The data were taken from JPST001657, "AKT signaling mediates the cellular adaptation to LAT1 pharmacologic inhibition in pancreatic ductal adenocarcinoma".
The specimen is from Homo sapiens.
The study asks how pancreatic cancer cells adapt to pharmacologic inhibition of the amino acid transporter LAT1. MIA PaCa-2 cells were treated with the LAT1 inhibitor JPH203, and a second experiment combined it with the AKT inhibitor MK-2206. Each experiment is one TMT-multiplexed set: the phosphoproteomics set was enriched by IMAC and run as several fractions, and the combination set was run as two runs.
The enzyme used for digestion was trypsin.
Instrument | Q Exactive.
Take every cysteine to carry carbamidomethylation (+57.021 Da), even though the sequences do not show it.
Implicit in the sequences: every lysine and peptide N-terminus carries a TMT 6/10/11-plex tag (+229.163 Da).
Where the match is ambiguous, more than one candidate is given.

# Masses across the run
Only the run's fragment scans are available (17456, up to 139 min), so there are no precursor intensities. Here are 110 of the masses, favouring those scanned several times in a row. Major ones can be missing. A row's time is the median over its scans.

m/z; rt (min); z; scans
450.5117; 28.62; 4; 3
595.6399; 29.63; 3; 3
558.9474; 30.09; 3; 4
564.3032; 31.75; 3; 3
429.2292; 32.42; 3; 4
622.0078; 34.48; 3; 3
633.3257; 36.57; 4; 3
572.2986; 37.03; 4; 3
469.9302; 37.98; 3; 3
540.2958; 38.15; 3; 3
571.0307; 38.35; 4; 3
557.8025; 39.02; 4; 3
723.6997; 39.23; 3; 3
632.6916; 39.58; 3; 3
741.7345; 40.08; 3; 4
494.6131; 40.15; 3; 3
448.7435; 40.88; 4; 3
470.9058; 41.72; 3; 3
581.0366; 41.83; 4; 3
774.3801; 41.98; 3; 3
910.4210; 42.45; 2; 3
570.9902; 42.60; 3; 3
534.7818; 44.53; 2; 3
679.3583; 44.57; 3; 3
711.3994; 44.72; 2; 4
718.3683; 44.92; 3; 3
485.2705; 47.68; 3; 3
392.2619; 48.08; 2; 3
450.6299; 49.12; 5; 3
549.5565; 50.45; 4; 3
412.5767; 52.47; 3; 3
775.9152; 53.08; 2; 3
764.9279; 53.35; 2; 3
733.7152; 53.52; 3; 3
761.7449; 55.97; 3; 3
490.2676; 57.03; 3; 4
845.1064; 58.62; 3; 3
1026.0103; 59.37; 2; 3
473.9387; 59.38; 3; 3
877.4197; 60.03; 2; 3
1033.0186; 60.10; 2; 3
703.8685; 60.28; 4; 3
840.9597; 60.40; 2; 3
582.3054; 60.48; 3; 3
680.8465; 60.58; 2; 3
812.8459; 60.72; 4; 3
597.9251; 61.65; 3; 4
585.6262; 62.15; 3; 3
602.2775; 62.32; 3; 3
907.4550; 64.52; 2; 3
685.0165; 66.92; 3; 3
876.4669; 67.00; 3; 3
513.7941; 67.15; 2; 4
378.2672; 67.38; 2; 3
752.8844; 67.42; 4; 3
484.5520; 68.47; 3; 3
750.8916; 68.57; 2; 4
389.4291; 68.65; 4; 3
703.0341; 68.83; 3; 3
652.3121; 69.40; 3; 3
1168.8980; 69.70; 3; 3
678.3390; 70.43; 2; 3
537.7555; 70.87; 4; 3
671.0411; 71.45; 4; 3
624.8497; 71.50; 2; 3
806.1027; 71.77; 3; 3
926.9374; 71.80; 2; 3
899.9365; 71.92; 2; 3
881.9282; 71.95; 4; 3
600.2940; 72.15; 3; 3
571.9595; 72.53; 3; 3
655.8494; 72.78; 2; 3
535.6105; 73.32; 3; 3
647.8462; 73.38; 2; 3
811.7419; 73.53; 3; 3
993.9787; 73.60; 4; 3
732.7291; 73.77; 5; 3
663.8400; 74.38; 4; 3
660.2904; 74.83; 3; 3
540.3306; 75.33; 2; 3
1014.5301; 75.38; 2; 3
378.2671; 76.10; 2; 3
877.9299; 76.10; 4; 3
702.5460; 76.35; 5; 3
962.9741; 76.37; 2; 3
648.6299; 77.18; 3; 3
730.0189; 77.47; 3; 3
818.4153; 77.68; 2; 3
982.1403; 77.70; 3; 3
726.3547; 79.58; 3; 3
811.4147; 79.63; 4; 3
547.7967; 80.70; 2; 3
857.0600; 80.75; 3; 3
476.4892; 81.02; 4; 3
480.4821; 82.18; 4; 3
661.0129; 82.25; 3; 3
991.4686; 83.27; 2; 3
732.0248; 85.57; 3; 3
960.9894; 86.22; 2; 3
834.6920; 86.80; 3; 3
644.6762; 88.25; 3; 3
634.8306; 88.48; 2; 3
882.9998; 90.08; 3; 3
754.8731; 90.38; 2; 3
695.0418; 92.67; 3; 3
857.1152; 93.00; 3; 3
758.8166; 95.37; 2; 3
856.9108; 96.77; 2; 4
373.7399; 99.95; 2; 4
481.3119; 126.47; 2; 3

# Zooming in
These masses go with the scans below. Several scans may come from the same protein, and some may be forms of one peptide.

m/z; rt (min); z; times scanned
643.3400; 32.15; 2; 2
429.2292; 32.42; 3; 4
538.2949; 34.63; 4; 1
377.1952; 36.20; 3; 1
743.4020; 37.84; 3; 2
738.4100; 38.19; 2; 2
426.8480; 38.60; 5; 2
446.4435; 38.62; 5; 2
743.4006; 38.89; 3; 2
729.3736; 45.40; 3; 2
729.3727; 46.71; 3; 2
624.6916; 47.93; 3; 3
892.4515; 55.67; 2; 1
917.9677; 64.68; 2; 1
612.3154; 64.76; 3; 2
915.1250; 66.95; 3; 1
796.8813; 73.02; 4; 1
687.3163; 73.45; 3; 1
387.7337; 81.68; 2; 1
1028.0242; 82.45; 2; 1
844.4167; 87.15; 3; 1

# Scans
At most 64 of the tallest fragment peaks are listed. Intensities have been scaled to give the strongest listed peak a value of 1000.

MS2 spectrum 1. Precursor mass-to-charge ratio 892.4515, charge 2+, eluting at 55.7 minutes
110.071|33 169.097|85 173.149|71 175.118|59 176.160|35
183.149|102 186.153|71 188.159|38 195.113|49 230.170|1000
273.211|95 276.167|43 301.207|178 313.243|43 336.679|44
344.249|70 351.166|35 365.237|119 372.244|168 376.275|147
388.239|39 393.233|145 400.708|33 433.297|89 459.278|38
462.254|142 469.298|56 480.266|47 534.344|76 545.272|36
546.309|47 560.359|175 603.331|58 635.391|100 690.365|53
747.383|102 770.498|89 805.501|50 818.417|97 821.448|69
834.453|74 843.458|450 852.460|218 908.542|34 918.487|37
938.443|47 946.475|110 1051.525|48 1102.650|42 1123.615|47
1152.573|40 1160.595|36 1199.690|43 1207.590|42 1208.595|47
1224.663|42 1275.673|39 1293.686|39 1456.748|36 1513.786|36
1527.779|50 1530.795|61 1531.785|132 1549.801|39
Best hit: YS[Phospho]TSGSSGLTTGK (prob. 60%); alternatively YST[Phospho]SGSSGLTTGK (prob. 35%)
Same sequence; the site is what is uncertain.
From: MICOS complex subunit MIC60 (IMMT, Q16891)
Ion assignments (top candidate): 230.170 (cleaved tag); 365.237 (a1+); 376.275 (y1+); 393.233 (b1+); 433.297 (y2+); 462.254 (b2-H3PO4+); 534.344 (y3+); 635.391 (y4+); 805.501 (y6+); 843.458 (parent-H3PO4++); 938.443 (b8-H3PO4+); 1051.525 (b9-H3PO4+); 1123.615 (y10+); 1152.573 (b10-H3PO4+); 1224.663 (y11+); 1293.686 (y12-H3PO4+)

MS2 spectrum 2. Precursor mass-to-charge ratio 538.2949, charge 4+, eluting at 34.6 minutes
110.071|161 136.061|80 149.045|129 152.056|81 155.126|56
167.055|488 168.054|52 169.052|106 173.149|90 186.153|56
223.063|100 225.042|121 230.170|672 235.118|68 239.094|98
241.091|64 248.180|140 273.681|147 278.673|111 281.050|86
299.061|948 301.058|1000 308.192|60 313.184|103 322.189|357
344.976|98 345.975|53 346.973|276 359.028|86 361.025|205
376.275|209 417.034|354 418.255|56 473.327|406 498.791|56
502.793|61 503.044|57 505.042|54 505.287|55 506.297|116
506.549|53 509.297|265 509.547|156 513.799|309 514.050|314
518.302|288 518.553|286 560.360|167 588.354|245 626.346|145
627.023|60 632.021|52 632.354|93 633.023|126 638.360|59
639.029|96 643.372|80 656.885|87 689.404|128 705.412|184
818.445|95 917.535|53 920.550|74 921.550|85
Best hit: RTSS[Phospho]PHKEESPK (prob. 40%); alternatively RTS[Phospho]SPHKEESPK (prob. 35%); alternatively RT[Phospho]SSPHKEESPK (prob. 20%)
Same sequence; the site is what is uncertain.
From: Poly(A) polymerase alpha (PAPOLA, P51003)
Ion assignments (top candidate): 110.071 (imm(H)); 230.170 (cleaved tag); 278.673 (b3-H2O++); 322.189 (b4-H3PO4++); 376.275 (y1+); 473.327 (y2+); 513.799 (parent-H3PO4++++); 514.050 (parent-H3PO4++++ iso1); 560.360 (y3+); 588.354 (y6++); 643.372 (b4-H3PO4+); 656.885 (y7++); 689.404 (y4+); 705.412 (y8++); 818.445 (y5+)

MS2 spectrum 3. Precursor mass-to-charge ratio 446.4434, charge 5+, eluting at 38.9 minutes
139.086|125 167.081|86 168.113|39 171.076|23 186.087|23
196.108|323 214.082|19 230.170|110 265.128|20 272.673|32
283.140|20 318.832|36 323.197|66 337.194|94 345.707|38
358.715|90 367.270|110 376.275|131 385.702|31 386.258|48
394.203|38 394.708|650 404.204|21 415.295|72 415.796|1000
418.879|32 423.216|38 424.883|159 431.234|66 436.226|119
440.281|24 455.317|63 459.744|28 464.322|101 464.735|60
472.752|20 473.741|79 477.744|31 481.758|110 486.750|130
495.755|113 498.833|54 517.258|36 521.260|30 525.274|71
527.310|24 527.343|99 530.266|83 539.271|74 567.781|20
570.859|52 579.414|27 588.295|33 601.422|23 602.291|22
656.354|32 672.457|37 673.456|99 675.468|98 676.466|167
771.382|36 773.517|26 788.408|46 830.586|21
Best hit: RASEDTTSGS[Phospho]PPKK (prob. 98%)
From: Apoptosis inhibitor 5 (API5, Q9BZZ5)
Ion assignments: 230.170 (cleaved tag); 272.673 (b3++); 337.194 (b4++); 367.270 (y2++); 376.275 (y1+); 385.702 (b5-H2O++); 394.708 (b5++); 415.796 (y3++); 436.226 (b6-H2O++); 440.281 (b2-NH3+); 455.317 (internal PK); 464.322 (y4++); 486.750 (b7-H2O++); 495.755 (b7++); 498.833 (y5-H3PO4++); 527.310 (b3-NH3+); 527.343 (y6-H3PO4++); 530.266 (b8-H2O++); 539.271 (b8++); 567.781 (b9++); 570.859 (y7-H3PO4++); 602.291 (b10-H3PO4++); 656.354 (b4-NH3+); 771.382 (b5-NH3+); 788.408 (b5+); 830.586 (y3+)

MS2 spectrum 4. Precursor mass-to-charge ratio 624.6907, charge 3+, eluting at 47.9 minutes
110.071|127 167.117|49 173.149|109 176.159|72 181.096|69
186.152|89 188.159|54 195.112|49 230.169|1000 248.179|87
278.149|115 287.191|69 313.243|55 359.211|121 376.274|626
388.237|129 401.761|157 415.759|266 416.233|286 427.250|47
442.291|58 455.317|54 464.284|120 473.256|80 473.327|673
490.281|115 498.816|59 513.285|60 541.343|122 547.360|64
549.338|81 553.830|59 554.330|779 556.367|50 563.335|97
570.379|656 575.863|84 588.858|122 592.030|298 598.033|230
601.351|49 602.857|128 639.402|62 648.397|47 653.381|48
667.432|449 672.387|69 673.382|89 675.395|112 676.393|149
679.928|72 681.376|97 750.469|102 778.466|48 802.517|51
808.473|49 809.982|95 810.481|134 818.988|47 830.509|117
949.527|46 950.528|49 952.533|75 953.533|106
Best hit: EGGKPPT[Phospho]PPPK (prob. 99%)
From: Pleckstrin homology domain-containing family O member 2 (PLEKHO2, Q8TD55)
Ion assignments: 167.117 (internal PP-CO); 195.112 (internal PP); 230.169 (cleaved tag); 359.211 (b1+); 376.274 (y1+); 388.237 (a2+); 415.759 (b4++); 416.233 (b2+); 455.317 (y2-H2O+); 464.284 (b5++); 473.256 (b3+); 473.327 (y2+); 554.330 (b7-H3PO4++); 570.379 (y3+); 592.030 (parent-H3PO4+++); 602.857 (b8-H3PO4++); 667.432 (y4+); 679.928 (y9-H3PO4++); 750.469 (y5-H3PO4+); 802.517 (a4+); 830.509 (b4+)

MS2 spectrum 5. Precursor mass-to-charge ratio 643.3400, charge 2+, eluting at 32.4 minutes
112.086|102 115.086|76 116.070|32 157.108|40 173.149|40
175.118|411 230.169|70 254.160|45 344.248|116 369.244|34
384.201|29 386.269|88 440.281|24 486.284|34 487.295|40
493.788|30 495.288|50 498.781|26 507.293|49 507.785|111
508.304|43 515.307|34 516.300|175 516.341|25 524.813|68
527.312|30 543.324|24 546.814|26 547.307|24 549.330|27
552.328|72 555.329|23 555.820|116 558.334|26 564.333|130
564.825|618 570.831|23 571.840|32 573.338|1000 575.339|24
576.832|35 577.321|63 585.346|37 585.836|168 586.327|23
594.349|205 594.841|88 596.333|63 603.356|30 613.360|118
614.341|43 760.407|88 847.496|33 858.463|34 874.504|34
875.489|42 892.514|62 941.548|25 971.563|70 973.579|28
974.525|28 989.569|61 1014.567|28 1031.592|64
Best hit: RASS[Phospho]PFRR (prob. 80%); alternatively RAS[Phospho]SPFRR (prob. 5%)
Same sequence; the site is what is uncertain.
From: Nucleolar and coiled-body phosphoprotein 1 (NOLC1, Q14978)
Ion assignments (top candidate): 112.086 (imm(R-NH3)); 157.108 (y1-H2O+); 175.118 (y1+); 230.169 (cleaved tag); 386.269 (b1+); 440.281 (b2-NH3+); 507.293 (b7-H3PO4++); 516.341 (a3+); 527.312 (b3-NH3+); 575.339 (y4+); 594.349 (parent-H3PO4++); 613.360 (b4-H3PO4+)

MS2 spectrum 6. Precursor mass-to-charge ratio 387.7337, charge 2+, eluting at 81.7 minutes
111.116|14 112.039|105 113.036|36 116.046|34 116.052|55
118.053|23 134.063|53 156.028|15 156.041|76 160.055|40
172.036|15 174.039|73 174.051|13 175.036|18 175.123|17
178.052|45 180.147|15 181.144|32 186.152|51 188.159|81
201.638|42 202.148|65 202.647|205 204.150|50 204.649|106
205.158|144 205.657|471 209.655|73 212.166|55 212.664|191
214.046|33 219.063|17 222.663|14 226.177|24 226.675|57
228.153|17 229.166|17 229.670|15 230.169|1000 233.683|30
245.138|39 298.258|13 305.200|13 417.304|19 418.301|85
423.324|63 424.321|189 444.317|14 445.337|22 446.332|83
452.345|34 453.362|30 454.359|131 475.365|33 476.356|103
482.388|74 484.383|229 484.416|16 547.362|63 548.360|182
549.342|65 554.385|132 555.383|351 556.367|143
Best hit: none found

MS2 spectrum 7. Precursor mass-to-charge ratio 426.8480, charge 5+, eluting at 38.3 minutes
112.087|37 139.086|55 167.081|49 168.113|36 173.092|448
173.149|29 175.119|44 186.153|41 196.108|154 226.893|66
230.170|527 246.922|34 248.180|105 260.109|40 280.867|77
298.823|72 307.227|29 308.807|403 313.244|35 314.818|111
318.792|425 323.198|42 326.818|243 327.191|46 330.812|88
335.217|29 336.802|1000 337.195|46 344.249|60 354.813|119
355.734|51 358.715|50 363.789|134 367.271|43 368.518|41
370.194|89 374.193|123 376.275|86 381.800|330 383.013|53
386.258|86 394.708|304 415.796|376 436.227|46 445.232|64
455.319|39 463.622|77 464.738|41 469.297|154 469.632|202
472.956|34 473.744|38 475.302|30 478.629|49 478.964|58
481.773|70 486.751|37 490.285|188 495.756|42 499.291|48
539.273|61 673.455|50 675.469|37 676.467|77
Best hit: RASEDTTSGS[Dehydrated]PPKK (prob. 25%); alternatively RASEDTTS[Dehydrated]GSPPKK (prob. 5%)
Same sequence; the site is what is uncertain.
From: Apoptosis inhibitor 5 (API5, Q9BZZ5), if the peptide is right
Ion assignments (top candidate): 112.087 (imm(R-NH3)); 230.170 (cleaved tag); 337.195 (b4++); 367.271 (y2++); 376.275 (y1+); 394.708 (b5++); 415.796 (y3++); 436.227 (b6-H2O++); 445.232 (b6++); 486.751 (b7-H2O++); 495.756 (b7++); 539.273 (b8++)

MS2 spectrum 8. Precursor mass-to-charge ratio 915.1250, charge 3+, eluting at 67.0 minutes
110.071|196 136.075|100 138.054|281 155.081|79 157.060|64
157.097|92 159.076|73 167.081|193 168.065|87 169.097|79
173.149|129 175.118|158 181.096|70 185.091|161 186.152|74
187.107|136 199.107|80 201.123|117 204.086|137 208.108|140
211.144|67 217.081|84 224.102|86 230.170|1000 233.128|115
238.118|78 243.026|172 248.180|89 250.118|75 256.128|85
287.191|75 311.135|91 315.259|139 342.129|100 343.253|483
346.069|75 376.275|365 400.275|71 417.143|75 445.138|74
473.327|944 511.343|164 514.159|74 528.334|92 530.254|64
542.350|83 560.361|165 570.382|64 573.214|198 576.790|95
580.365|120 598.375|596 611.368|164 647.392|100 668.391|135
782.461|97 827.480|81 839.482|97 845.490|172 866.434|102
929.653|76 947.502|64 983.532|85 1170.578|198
Best hit: LPASPSGSEDLSSVSSS[Phospho]PTSSPK as its M+1 isotope (prob. 50%); alternatively LPASPSGSEDLSSVSS[Phospho]SPTSSPK as its M+1 isotope (prob. 15%); alternatively LPASPSGSEDLSSVS[Phospho]SSPTSSPK as its M+1 isotope (prob. 15%); alternatively LPASPSGSEDLSS[Phospho]VSSSPTSSPK as its M+1 isotope (prob. 10%)
Same sequence; the site is what is uncertain.
From: KAT8 regulatory NSL complex subunit 3 (KANSL3, Q9P2N6)
Ion assignments (top candidate): 230.170 (cleaved tag); 238.118 (internal PAS-H2O); 256.128 (internal PAS); 315.259 (a1+); 343.253 (b1+); 376.275 (y1+); 473.327 (y2+); 511.343 (b3+); 542.350 (y3-H2O+); 560.361 (y3+); 570.382 (a4+); 573.214 (internal PSGSED); 580.365 (b4-H2O+); 598.375 (b4+); 647.392 (y4+); 782.461 (b6+); 827.480 (y6-H2O+); 839.482 (b7+); 845.490 (y6+); 1170.578 (b10+)

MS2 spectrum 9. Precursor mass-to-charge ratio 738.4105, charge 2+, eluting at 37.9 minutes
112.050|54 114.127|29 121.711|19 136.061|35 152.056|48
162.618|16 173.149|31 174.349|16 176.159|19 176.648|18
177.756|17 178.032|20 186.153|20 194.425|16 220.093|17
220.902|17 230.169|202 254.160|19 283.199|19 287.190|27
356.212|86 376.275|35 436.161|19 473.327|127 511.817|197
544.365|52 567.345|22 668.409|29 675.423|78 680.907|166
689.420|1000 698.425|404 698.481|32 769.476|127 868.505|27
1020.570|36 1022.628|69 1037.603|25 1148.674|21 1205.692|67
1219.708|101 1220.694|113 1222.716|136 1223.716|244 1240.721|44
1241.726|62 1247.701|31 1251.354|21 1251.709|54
Best hit: GS[Phospho]PRPQAPK (prob. 99%)
From: Nucleolar and coiled-body phosphoprotein 1 (NOLC1, Q14978)
Ion assignments: 230.169 (cleaved tag); 254.160 (internal PR); 287.190 (b1+); 356.212 (b2-H3PO4+); 376.275 (y1+); 473.327 (y2+); 511.817 (y7++); 544.365 (y3+); 689.420 (parent-H3PO4++); 769.476 (y5+); 1022.628 (y7+)

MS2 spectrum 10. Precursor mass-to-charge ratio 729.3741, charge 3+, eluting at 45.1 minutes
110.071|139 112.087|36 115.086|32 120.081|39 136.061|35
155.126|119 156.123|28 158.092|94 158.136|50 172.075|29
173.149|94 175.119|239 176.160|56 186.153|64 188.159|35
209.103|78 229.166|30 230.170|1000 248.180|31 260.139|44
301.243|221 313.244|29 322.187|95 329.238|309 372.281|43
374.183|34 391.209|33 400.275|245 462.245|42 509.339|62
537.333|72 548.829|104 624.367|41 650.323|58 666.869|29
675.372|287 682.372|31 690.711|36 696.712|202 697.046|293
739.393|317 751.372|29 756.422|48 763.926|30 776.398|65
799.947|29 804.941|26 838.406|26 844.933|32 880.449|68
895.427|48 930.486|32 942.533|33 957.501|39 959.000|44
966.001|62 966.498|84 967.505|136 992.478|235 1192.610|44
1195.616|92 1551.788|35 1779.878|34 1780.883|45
Best hit: VAHSDKPGSTSTAS[Phospho]FR (prob. 80%); alternatively VAHSDKPGSTST[Phospho]ASFR (prob. 10%); alternatively VAHSDKPGSTS[Phospho]TASFR (prob. 5%)
Same sequence; the site is what is uncertain.
From: Vesicle-associated membrane protein-associated protein A (VAPA, Q9P0L0)
Ion assignments (top candidate): 110.071 (imm(H)); 112.087 (imm(R-NH3)); 120.081 (imm(F)); 158.092 (y1-NH3+); 175.119 (y1+); 209.103 (internal AH); 230.170 (cleaved tag); 301.243 (a1+); 322.187 (y2+); 329.238 (b1+); 372.281 (a2+); 391.209 (y3-H3PO4+); 400.275 (b2+); 462.245 (y4-H3PO4+); 509.339 (a3+); 537.333 (b3+); 548.829 (b6++); 624.367 (b4+); 650.323 (y6-H3PO4+); 675.372 (y11-H3PO4++); 696.712 (parent-H3PO4+++); 697.046 (parent-H3PO4+++ iso1); 739.393 (b5+); 751.372 (y7-H3PO4+); 776.398 (y13-H3PO4++); 804.941 (b12-H2O++); 838.406 (y8-H3PO4+); 844.933 (y14-H3PO4++); 880.449 (y15-H3PO4++); 895.427 (y9-H3PO4+); 957.501 (b15-H3PO4++); 992.478 (y10-H3PO4+); 1551.788 (y13-H3PO4+)

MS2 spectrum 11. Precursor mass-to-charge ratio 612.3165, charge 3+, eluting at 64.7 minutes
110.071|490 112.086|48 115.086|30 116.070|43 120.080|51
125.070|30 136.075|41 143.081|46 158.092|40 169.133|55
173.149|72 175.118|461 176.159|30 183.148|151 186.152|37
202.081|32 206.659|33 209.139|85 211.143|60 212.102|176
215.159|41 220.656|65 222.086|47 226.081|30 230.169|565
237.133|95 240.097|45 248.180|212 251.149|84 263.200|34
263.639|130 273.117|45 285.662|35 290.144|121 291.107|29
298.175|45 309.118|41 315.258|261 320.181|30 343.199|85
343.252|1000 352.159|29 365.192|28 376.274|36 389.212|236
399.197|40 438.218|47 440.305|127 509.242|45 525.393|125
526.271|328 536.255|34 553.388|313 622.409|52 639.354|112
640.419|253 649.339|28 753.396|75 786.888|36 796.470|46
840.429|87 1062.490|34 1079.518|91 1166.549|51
Best hit: LPISSS[Phospho]TSNLHVDR (prob. 55%); alternatively LPISS[Phospho]STSNLHVDR (prob. 25%); alternatively LPISSST[Phospho]SNLHVDR (prob. 15%)
Same sequence; the site is what is uncertain.
From: Tetratricopeptide repeat protein 7B (TTC7B, Q86TV6)
Ion assignments (top candidate): 110.071 (imm(H)); 112.086 (imm(R-NH3)); 158.092 (y1-NH3+); 175.118 (y1+); 183.148 (internal PI-CO); 202.081 (internal SN); 209.139 (internal HV-CO); 211.143 (internal PI); 230.169 (cleaved tag); 237.133 (internal HV); 251.149 (internal LH); 263.639 (y4++); 273.117 (y2-NH3+); 290.144 (y2+); 298.175 (internal PIS); 315.258 (a1+); 320.181 (y5++); 343.252 (b1+); 352.159 (internal HVD); 365.192 (internal NLH); 389.212 (y3+); 440.305 (b2+); 509.242 (y4-NH3+); 525.393 (a3+); 526.271 (y4+); 553.388 (b3+); 622.409 (b4-H2O+); 639.354 (y5+); 640.419 (b4+); 753.396 (y6+); 796.470 (b6-H3PO4+); 840.429 (y7+)

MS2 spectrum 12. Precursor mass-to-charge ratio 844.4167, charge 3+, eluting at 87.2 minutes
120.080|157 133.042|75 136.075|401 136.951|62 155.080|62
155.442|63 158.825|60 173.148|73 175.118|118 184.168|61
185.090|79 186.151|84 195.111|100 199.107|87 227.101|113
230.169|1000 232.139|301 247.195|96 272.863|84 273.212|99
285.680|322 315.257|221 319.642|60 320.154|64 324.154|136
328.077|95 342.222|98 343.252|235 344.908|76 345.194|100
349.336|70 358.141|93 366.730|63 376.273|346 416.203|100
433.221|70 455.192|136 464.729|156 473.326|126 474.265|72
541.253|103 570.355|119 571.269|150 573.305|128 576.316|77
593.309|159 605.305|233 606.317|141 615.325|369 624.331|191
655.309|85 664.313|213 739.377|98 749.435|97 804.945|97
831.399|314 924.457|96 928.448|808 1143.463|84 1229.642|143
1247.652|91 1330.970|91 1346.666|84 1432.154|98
Best hit: RTT[Phospho]LCGTLDYLPPEMIEGR (prob. 65%); alternatively RT[Phospho]TLCGTLDYLPPEMIEGR (prob. 30%)
Same sequence; the site is what is uncertain.
From: Aurora kinase A (AURKA, O14965)
Ion assignments (top candidate): 133.042 (imm(C(cam))); 136.075 (imm(Y)); 175.118 (y1+); 195.111 (internal PP); 199.107 (internal PE-CO); 227.101 (internal PE); 230.169 (cleaved tag); 232.139 (y2+); 285.680 (b3-H3PO4++); 324.154 (internal PPE); 342.222 (b4-H3PO4++); 358.141 (internal PEM); 416.203 (y7++); 455.192 (internal PPEM); 464.729 (y8++); 474.265 (y4+); 541.253 (b7-H2O++); 570.355 (b3-H3PO4+); 605.305 (y5+); 615.325 (b9-H3PO4++); 655.309 (b9-H2O++); 664.313 (b9++); 831.399 (y7+); 928.448 (y8+); 1229.642 (b9-H3PO4+)

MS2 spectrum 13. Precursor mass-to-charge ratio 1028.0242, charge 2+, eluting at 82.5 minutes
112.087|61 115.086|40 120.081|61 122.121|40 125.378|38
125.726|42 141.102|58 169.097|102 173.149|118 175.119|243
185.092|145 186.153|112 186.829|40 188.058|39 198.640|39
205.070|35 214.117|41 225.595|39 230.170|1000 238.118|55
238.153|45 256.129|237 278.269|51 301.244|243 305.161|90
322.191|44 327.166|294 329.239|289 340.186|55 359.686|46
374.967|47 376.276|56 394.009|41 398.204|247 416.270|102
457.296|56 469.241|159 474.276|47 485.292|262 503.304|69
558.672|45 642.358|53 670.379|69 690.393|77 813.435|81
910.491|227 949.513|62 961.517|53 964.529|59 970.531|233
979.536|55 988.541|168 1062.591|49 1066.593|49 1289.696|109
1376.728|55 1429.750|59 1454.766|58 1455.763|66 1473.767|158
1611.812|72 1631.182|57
Best hit: VSSPS[Phospho]PELGTTPASIFR (prob. 90%); alternatively VSS[Phospho]PSPELGTTPASIFR (prob. 5%)
Same sequence; the site is what is uncertain.
From: GAS2-like protein 1 (GAS2L1, Q99501)
Ion assignments (top candidate): 112.087 (imm(R-NH3)); 120.081 (imm(F)); 175.119 (y1+); 230.170 (cleaved tag); 238.118 (internal PAS-H2O); 256.129 (internal PAS); 301.244 (a1+); 305.161 (y2-NH3+); 322.191 (y2+); 329.239 (b1+); 340.186 (internal PEL); 416.270 (b2+); 485.292 (b3-H2O+); 503.304 (b3+); 690.393 (y6+); 949.513 (y9+); 1062.591 (y10+); 1454.766 (y14-H3PO4+); 1455.763 (y14-H3PO4+ iso1)

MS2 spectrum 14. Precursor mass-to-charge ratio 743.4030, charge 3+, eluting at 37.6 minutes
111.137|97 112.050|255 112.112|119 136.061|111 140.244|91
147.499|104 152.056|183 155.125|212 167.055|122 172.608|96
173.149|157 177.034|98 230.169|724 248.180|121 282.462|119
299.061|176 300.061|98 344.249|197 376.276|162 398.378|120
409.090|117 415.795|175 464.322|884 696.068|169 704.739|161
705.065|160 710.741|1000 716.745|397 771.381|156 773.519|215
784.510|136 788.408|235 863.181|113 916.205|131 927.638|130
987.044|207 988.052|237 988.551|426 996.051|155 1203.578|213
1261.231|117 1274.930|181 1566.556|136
The same neutral mass as scan 3, in a different charge state. The peaks in common include that scan's b5+, y1+, y3++ and y4++.
Best hit: RASEDTTSGS[Phospho]PPKK (prob. 55%); alternatively RASEDT[Phospho]TSGSPPKK (prob. 15%); alternatively RASEDTT[Phospho]SGSPPKK (prob. 10%); alternatively RASEDTTS[Phospho]GSPPKK (prob. 10%)
Same sequence; the site is what is uncertain.
From: Apoptosis inhibitor 5 (API5, Q9BZZ5)
Ion assignments (top candidate): 230.169 (cleaved tag); 376.276 (y1+); 415.795 (y3++); 464.322 (y4++); 710.741 (parent-H3PO4+++); 771.381 (b5-NH3+); 788.408 (b5+); 927.638 (y4+); 1203.578 (b10-H3PO4+)

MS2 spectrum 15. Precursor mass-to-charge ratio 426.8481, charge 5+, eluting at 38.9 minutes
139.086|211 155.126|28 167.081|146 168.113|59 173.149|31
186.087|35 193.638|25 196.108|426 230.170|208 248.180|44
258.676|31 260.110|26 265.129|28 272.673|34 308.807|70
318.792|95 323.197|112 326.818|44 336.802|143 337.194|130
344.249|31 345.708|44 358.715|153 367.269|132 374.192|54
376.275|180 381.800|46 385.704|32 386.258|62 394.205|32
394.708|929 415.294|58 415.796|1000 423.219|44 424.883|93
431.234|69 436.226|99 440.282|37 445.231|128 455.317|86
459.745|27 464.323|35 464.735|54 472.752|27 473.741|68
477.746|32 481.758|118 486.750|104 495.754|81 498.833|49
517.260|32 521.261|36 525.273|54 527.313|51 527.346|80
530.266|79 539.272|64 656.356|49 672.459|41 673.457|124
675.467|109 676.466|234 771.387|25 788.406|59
Relative to scan 3, the neutral mass is about 97.98 Da lighter. Shared peaks include that scan's b5+, b5++, b7++, b8++, y1+, y2++, y3++ and y4++.
Best hit: RASEDTTSGS[Dehydrated]PPKK (prob. 75%); alternatively RASEDTTS[Dehydrated]GSPPKK (prob. 5%)
Same sequence; the site is what is uncertain.
From: Apoptosis inhibitor 5 (API5, Q9BZZ5), if the peptide is right
Ion assignments (top candidate): 139.086 (internal S[Dehydrated]P-CO); 167.081 (internal S[Dehydrated]P); 193.638 (b1++); 230.170 (cleaved tag); 272.673 (b3++); 337.194 (b4++); 367.269 (y2++); 376.275 (y1+); 385.704 (b5-H2O++); 394.708 (b5++); 415.796 (y3++); 436.226 (b6-H2O++); 440.282 (b2-NH3+); 445.231 (b6++); 455.317 (internal PK); 464.323 (y4++); 486.750 (b7-H2O++); 495.754 (b7++); 498.833 (y5++); 527.313 (b3-NH3+); 527.346 (y6++); 530.266 (b8-H2O++); 539.272 (b8++); 656.356 (b4-NH3+); 771.387 (b5-NH3+); 788.406 (b5+)

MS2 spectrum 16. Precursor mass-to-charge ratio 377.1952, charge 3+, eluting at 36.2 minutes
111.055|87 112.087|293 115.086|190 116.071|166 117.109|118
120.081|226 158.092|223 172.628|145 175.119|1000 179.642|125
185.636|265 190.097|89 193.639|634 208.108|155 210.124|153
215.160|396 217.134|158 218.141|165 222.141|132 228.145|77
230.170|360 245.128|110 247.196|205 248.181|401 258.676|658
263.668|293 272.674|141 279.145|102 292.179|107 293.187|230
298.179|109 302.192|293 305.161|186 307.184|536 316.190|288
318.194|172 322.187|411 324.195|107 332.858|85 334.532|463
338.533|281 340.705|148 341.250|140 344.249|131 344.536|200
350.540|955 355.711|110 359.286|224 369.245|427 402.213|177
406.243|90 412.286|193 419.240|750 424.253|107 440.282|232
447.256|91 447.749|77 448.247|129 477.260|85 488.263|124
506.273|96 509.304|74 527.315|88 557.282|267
Best hit: RASS[Phospho]PFR (prob. 75%); alternatively RAS[Phospho]SPFR (prob. 20%)
Same sequence; the site is what is uncertain.
From: Nucleolar and coiled-body phosphoprotein 1 (NOLC1, Q14978)
Ion assignments (top candidate): 112.087 (imm(R-NH3)); 120.081 (imm(F)); 158.092 (y1-NH3+); 175.119 (y1+); 193.639 (b1++); 210.124 (y3++); 230.170 (cleaved tag); 263.668 (b3-H2O++); 272.674 (b3++); 305.161 (y2-NH3+); 307.184 (b4-H3PO4++); 322.187 (y2+); 344.536 (parent-H3PO4+++); 355.711 (b5-H3PO4++); 402.213 (y3-NH3+); 419.240 (y3+); 440.282 (b2-NH3+); 488.263 (y4-H3PO4+); 527.315 (b3-NH3+)

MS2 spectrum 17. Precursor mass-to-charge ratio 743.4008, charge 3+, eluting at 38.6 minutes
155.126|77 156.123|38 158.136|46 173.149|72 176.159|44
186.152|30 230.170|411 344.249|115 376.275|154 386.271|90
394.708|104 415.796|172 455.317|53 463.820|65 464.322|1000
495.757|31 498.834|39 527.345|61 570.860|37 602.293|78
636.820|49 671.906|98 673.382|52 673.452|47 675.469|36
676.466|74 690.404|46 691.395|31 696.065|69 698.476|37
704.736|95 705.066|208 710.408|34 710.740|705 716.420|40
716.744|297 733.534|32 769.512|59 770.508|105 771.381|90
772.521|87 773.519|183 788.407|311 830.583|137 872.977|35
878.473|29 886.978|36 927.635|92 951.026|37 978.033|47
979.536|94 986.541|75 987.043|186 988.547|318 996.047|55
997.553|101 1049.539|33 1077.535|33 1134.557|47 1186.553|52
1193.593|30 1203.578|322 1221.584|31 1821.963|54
Same neutral mass as scan 3, at another charge and at about the same time. Shared peaks include that scan's b5+, b5++, b7++, y1+, y3+, y3++ and y4++.
Best hit: RASEDTTSGS[Phospho]PPKK (prob. 99%)
From: Apoptosis inhibitor 5 (API5, Q9BZZ5)
Ion assignments: 230.170 (cleaved tag); 376.275 (y1+); 386.271 (b1+); 394.708 (b5++); 415.796 (y3++); 455.317 (internal PK); 464.322 (y4++); 495.757 (b7++); 498.834 (y5-H3PO4++); 527.345 (y6-H3PO4++); 570.860 (y7-H3PO4++); 602.293 (b10-H3PO4++); 671.906 (y9-H3PO4++); 673.382 (b4+); 710.740 (parent-H3PO4+++); 733.534 (y2+); 771.381 (b5-NH3+); 788.407 (b5+); 830.583 (y3+); 872.977 (y13-H3PO4++); 927.635 (y4+); 1049.539 (a8+); 1077.535 (b8+); 1134.557 (b9+); 1203.578 (b10-H3PO4+)

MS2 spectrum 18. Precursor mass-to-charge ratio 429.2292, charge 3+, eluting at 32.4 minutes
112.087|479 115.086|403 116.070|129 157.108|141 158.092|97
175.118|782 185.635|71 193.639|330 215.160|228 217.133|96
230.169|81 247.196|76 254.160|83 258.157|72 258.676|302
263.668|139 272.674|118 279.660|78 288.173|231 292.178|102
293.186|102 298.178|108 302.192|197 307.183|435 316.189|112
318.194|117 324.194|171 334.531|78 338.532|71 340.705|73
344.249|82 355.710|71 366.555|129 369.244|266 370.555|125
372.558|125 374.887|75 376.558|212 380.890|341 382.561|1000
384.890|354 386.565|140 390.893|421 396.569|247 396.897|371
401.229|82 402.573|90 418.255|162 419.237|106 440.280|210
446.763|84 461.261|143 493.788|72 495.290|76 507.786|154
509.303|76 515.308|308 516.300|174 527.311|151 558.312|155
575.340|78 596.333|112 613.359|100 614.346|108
Best hit: RASS[Phospho]PFRR (prob. 95%)
From: Nucleolar and coiled-body phosphoprotein 1 (NOLC1, Q14978)
Ion assignments: 112.087 (imm(R-NH3)); 157.108 (y1-H2O+); 158.092 (y1-NH3+); 175.118 (y1+); 193.639 (b1++); 230.169 (cleaved tag); 263.668 (b3-H2O++); 272.674 (b3++); 279.660 (y4-NH3++); 288.173 (y4++); 307.183 (b4-H3PO4++); 355.710 (b5-H3PO4++); 396.569 (parent-H3PO4+++); 401.229 (internal PFR); 440.280 (b2-NH3+); 461.261 (y3-NH3+); 527.311 (b3-NH3+); 558.312 (y4-NH3+); 575.340 (y4+); 613.359 (b4-H3PO4+)

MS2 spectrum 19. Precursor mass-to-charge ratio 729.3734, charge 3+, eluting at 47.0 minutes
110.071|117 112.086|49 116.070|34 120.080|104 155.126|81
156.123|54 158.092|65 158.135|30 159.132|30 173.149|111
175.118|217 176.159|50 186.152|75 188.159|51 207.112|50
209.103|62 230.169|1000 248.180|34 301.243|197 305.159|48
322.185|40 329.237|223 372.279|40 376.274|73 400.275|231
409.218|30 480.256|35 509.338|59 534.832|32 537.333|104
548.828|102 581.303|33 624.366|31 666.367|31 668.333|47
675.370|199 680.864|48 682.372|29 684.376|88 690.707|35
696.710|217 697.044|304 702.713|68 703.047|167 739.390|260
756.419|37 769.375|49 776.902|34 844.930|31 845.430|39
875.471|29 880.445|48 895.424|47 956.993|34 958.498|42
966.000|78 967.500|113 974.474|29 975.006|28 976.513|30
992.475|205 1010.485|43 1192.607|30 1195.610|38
Best hit: VAHSDKPGS[Phospho]TSTASFR (prob. 90%); alternatively VAHSDKPGST[Phospho]STASFR (prob. 5%)
Same sequence; the site is what is uncertain.
From: Vesicle-associated membrane protein-associated protein A (VAPA, Q9P0L0)
Ion assignments (top candidate): 110.071 (imm(H)); 112.086 (imm(R-NH3)); 120.080 (imm(F)); 158.092 (y1-NH3+); 175.118 (y1+); 209.103 (internal AH); 230.169 (cleaved tag); 301.243 (a1+); 305.159 (y2-NH3+); 322.185 (y2+); 329.237 (b1+); 372.279 (a2+); 400.275 (b2+); 409.218 (y3+); 480.256 (y4+); 509.338 (a3+); 537.333 (b3+); 548.828 (b6++); 581.303 (y5+); 624.366 (b4+); 668.333 (y6+); 675.370 (y11-H3PO4++); 696.710 (parent-H3PO4+++); 697.044 (parent-H3PO4+++ iso1); 739.390 (b5+); 769.375 (y7+); 880.445 (b13-H2O++); 895.424 (y9-H3PO4+); 992.475 (y10-H3PO4+)

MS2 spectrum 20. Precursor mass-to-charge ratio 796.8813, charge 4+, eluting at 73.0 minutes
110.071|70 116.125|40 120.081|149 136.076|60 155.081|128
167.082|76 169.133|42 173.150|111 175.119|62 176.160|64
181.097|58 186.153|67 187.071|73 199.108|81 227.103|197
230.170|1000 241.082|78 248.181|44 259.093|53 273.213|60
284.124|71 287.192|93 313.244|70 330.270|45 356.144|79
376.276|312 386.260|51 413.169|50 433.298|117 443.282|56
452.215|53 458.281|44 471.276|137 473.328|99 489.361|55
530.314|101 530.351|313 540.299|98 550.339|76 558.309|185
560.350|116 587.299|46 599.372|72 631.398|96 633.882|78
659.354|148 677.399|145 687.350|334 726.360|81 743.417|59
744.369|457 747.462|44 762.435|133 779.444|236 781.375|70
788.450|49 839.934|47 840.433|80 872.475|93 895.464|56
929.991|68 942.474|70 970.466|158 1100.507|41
Best hit: GPSSEGPEEEDGEGFSFKYS[Phospho]PGK (prob. 99%)
From: Matrix-remodeling-associated protein 7 (MXRA7, P84157)
Ion assignments: 120.081 (imm(F)); 136.076 (imm(Y)); 155.081 (internal GP); 187.071 (internal EG); 199.108 (internal PE-CO); 227.103 (internal PE); 230.170 (cleaved tag); 241.082 (internal EE-H2O); 259.093 (internal EE); 284.124 (internal EGP); 287.192 (b1+); 356.144 (internal PEE); 376.276 (y1+); 413.169 (internal EGPE); 433.298 (y2+); 443.282 (a3+); 471.276 (b3+); 530.314 (a4+); 530.351 (y3+); 540.299 (b4-H2O+); 558.309 (b4+); 560.350 (y6-H3PO4++); 599.372 (y4-H3PO4+); 633.882 (y7-H3PO4++); 659.354 (a5+); 677.399 (y8-H3PO4++); 687.350 (b5+); 726.360 (b6-H2O+); 744.369 (b6+); 762.435 (y5-H3PO4+); 779.444 (y10-H3PO4++); 872.475 (y12-H3PO4++); 929.991 (y13-H3PO4++); 942.474 (a8+); 970.466 (b8+)

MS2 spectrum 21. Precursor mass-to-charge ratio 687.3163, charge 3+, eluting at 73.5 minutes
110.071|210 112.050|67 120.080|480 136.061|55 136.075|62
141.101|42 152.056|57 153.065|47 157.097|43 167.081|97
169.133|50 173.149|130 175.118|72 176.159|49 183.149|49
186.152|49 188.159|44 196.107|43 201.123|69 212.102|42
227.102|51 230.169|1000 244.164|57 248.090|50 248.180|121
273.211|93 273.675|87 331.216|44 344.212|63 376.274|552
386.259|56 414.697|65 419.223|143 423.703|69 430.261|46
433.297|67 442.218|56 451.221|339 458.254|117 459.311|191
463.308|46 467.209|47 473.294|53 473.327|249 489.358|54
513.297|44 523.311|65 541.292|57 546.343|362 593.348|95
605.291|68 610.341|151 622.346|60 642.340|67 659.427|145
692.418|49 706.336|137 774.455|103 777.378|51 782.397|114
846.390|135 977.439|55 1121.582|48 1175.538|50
Best hit: NNM[Oxidation]TAS[Phospho]MFDLSM[Oxidation]K (prob. 99%)
From: Rab11 family-interacting protein 1 (RAB11FIP1, Q6WKZ4) (or a close relative)
Ion assignments: 120.080 (imm(F)); 230.169 (cleaved tag); 344.212 (b1+); 376.274 (y1+); 430.261 (a2+); 458.254 (b2+); 459.311 (y2-CH4SO+); 523.311 (y2+); 541.292 (b3-CH4SO+); 546.343 (y3-CH4SO+); 605.291 (b3+); 610.341 (y3+); 642.340 (b4-CH4SO+); 659.427 (y4-CH4SO+); 706.336 (b4+); 774.455 (y5-CH4SO+); 777.378 (b5+); 846.390 (b6-H3PO4+); 977.439 (b7-H3PO4+)

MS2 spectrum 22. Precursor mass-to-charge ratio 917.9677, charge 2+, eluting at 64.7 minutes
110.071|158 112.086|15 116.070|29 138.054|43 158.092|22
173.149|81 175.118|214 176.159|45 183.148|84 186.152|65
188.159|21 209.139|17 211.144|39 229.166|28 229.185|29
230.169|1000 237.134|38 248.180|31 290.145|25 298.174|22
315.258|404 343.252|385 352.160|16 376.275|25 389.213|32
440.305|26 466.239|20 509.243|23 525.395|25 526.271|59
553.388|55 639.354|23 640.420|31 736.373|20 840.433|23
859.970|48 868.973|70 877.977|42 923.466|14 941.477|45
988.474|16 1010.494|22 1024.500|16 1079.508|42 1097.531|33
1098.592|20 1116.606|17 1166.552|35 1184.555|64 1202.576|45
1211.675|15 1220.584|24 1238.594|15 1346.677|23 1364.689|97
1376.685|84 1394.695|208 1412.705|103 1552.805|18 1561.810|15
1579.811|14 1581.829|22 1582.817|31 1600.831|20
Best hit: LPISSS[Phospho]TSNLHVDR (prob. 65%); alternatively LPISS[Phospho]STSNLHVDR (prob. 25%); alternatively LPISSST[Phospho]SNLHVDR (prob. 10%)
Same sequence; the site is what is uncertain.
From: Tetratricopeptide repeat protein 7B (TTC7B, Q86TV6)
Ion assignments (top candidate): 110.071 (imm(H)); 112.086 (imm(R-NH3)); 158.092 (y1-NH3+); 175.118 (y1+); 183.148 (internal PI-CO); 209.139 (internal HV-CO); 211.144 (internal PI); 230.169 (cleaved tag); 237.134 (internal HV); 290.145 (y2+); 298.174 (internal PIS); 315.258 (a1+); 343.252 (b1+); 352.160 (internal HVD); 389.213 (y3+); 440.305 (b2+); 509.243 (y4-NH3+); 525.395 (a3+); 526.271 (y4+); 553.388 (b3+); 639.354 (y5+); 640.420 (b4+); 736.373 (y6-NH3+); 840.433 (y7+); 868.973 (parent-H3PO4++); 923.466 (y8-H2O+); 941.477 (y8+); 1010.494 (y9-H3PO4+); 1097.531 (y10-H3PO4+); 1098.592 (b9-H3PO4+); 1184.555 (y11-H3PO4+); 1211.675 (b10-H3PO4+); 1394.695 (y13-H3PO4+)

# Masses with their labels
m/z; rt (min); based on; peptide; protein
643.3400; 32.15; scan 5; RASS[Phospho]PFRR (site uncertain); NOLC1
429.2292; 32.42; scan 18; RASS[Phospho]PFRR; NOLC1
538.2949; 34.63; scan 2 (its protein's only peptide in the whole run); RTSS[Phospho]PHKEESPK (site uncertain); PAPOLA (rests on one peptide)
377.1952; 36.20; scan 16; RASS[Phospho]PFR (site uncertain); NOLC1
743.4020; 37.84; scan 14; RASEDTTSGS[Phospho]PPKK (site uncertain); API5
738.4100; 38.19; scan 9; GS[Phospho]PRPQAPK; NOLC1
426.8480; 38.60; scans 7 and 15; RASEDTTSGS[Dehydrated]PPKK (uncertain); API5, if the peptide is right
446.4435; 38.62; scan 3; RASEDTTSGS[Phospho]PPKK; API5
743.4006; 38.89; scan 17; RASEDTTSGS[Phospho]PPKK; API5
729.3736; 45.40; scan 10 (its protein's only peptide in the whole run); VAHSDKPGSTSTAS[Phospho]FR (site uncertain); VAPA (rests on one peptide)
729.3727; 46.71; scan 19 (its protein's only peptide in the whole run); VAHSDKPGS[Phospho]TSTASFR (site uncertain); VAPA (rests on one peptide)
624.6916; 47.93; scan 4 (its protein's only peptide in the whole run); EGGKPPT[Phospho]PPPK; PLEKHO2 (rests on one peptide)
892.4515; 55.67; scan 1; YS[Phospho]TSGSSGLTTGK (site uncertain); IMMT
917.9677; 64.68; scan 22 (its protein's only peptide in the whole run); LPISSS[Phospho]TSNLHVDR (site uncertain); TTC7B (rests on one peptide)
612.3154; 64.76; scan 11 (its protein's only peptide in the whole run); LPISSS[Phospho]TSNLHVDR (site uncertain); TTC7B (rests on one peptide)
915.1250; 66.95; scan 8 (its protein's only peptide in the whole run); LPASPSGSEDLSSVSSS[Phospho]PTSSPK as its M+1 isotope (site uncertain); KANSL3 (rests on one peptide)
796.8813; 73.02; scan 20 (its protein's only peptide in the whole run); GPSSEGPEEEDGEGFSFKYS[Phospho]PGK; MXRA7 (rests on one peptide)
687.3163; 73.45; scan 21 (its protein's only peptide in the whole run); NNM[Oxidation]TAS[Phospho]MFDLSM[Oxidation]K; RAB11FIP1 (or a close relative) (rests on one peptide)
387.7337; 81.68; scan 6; no label; -
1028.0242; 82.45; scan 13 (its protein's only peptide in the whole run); VSSPS[Phospho]PELGTTPASIFR (site uncertain); GAS2L1 (rests on one peptide)
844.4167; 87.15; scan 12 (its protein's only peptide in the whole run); RTT[Phospho]LCGTLDYLPPEMIEGR (site uncertain); AURKA (rests on one peptide)

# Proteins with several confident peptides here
- Scans 5, 9, 16 and 18: 3 peptides of Nucleolar and coiled-body phosphoprotein 1 (NOLC1, Q14978). These scans cover residues 537-545 and 620-627 of its 699 residues.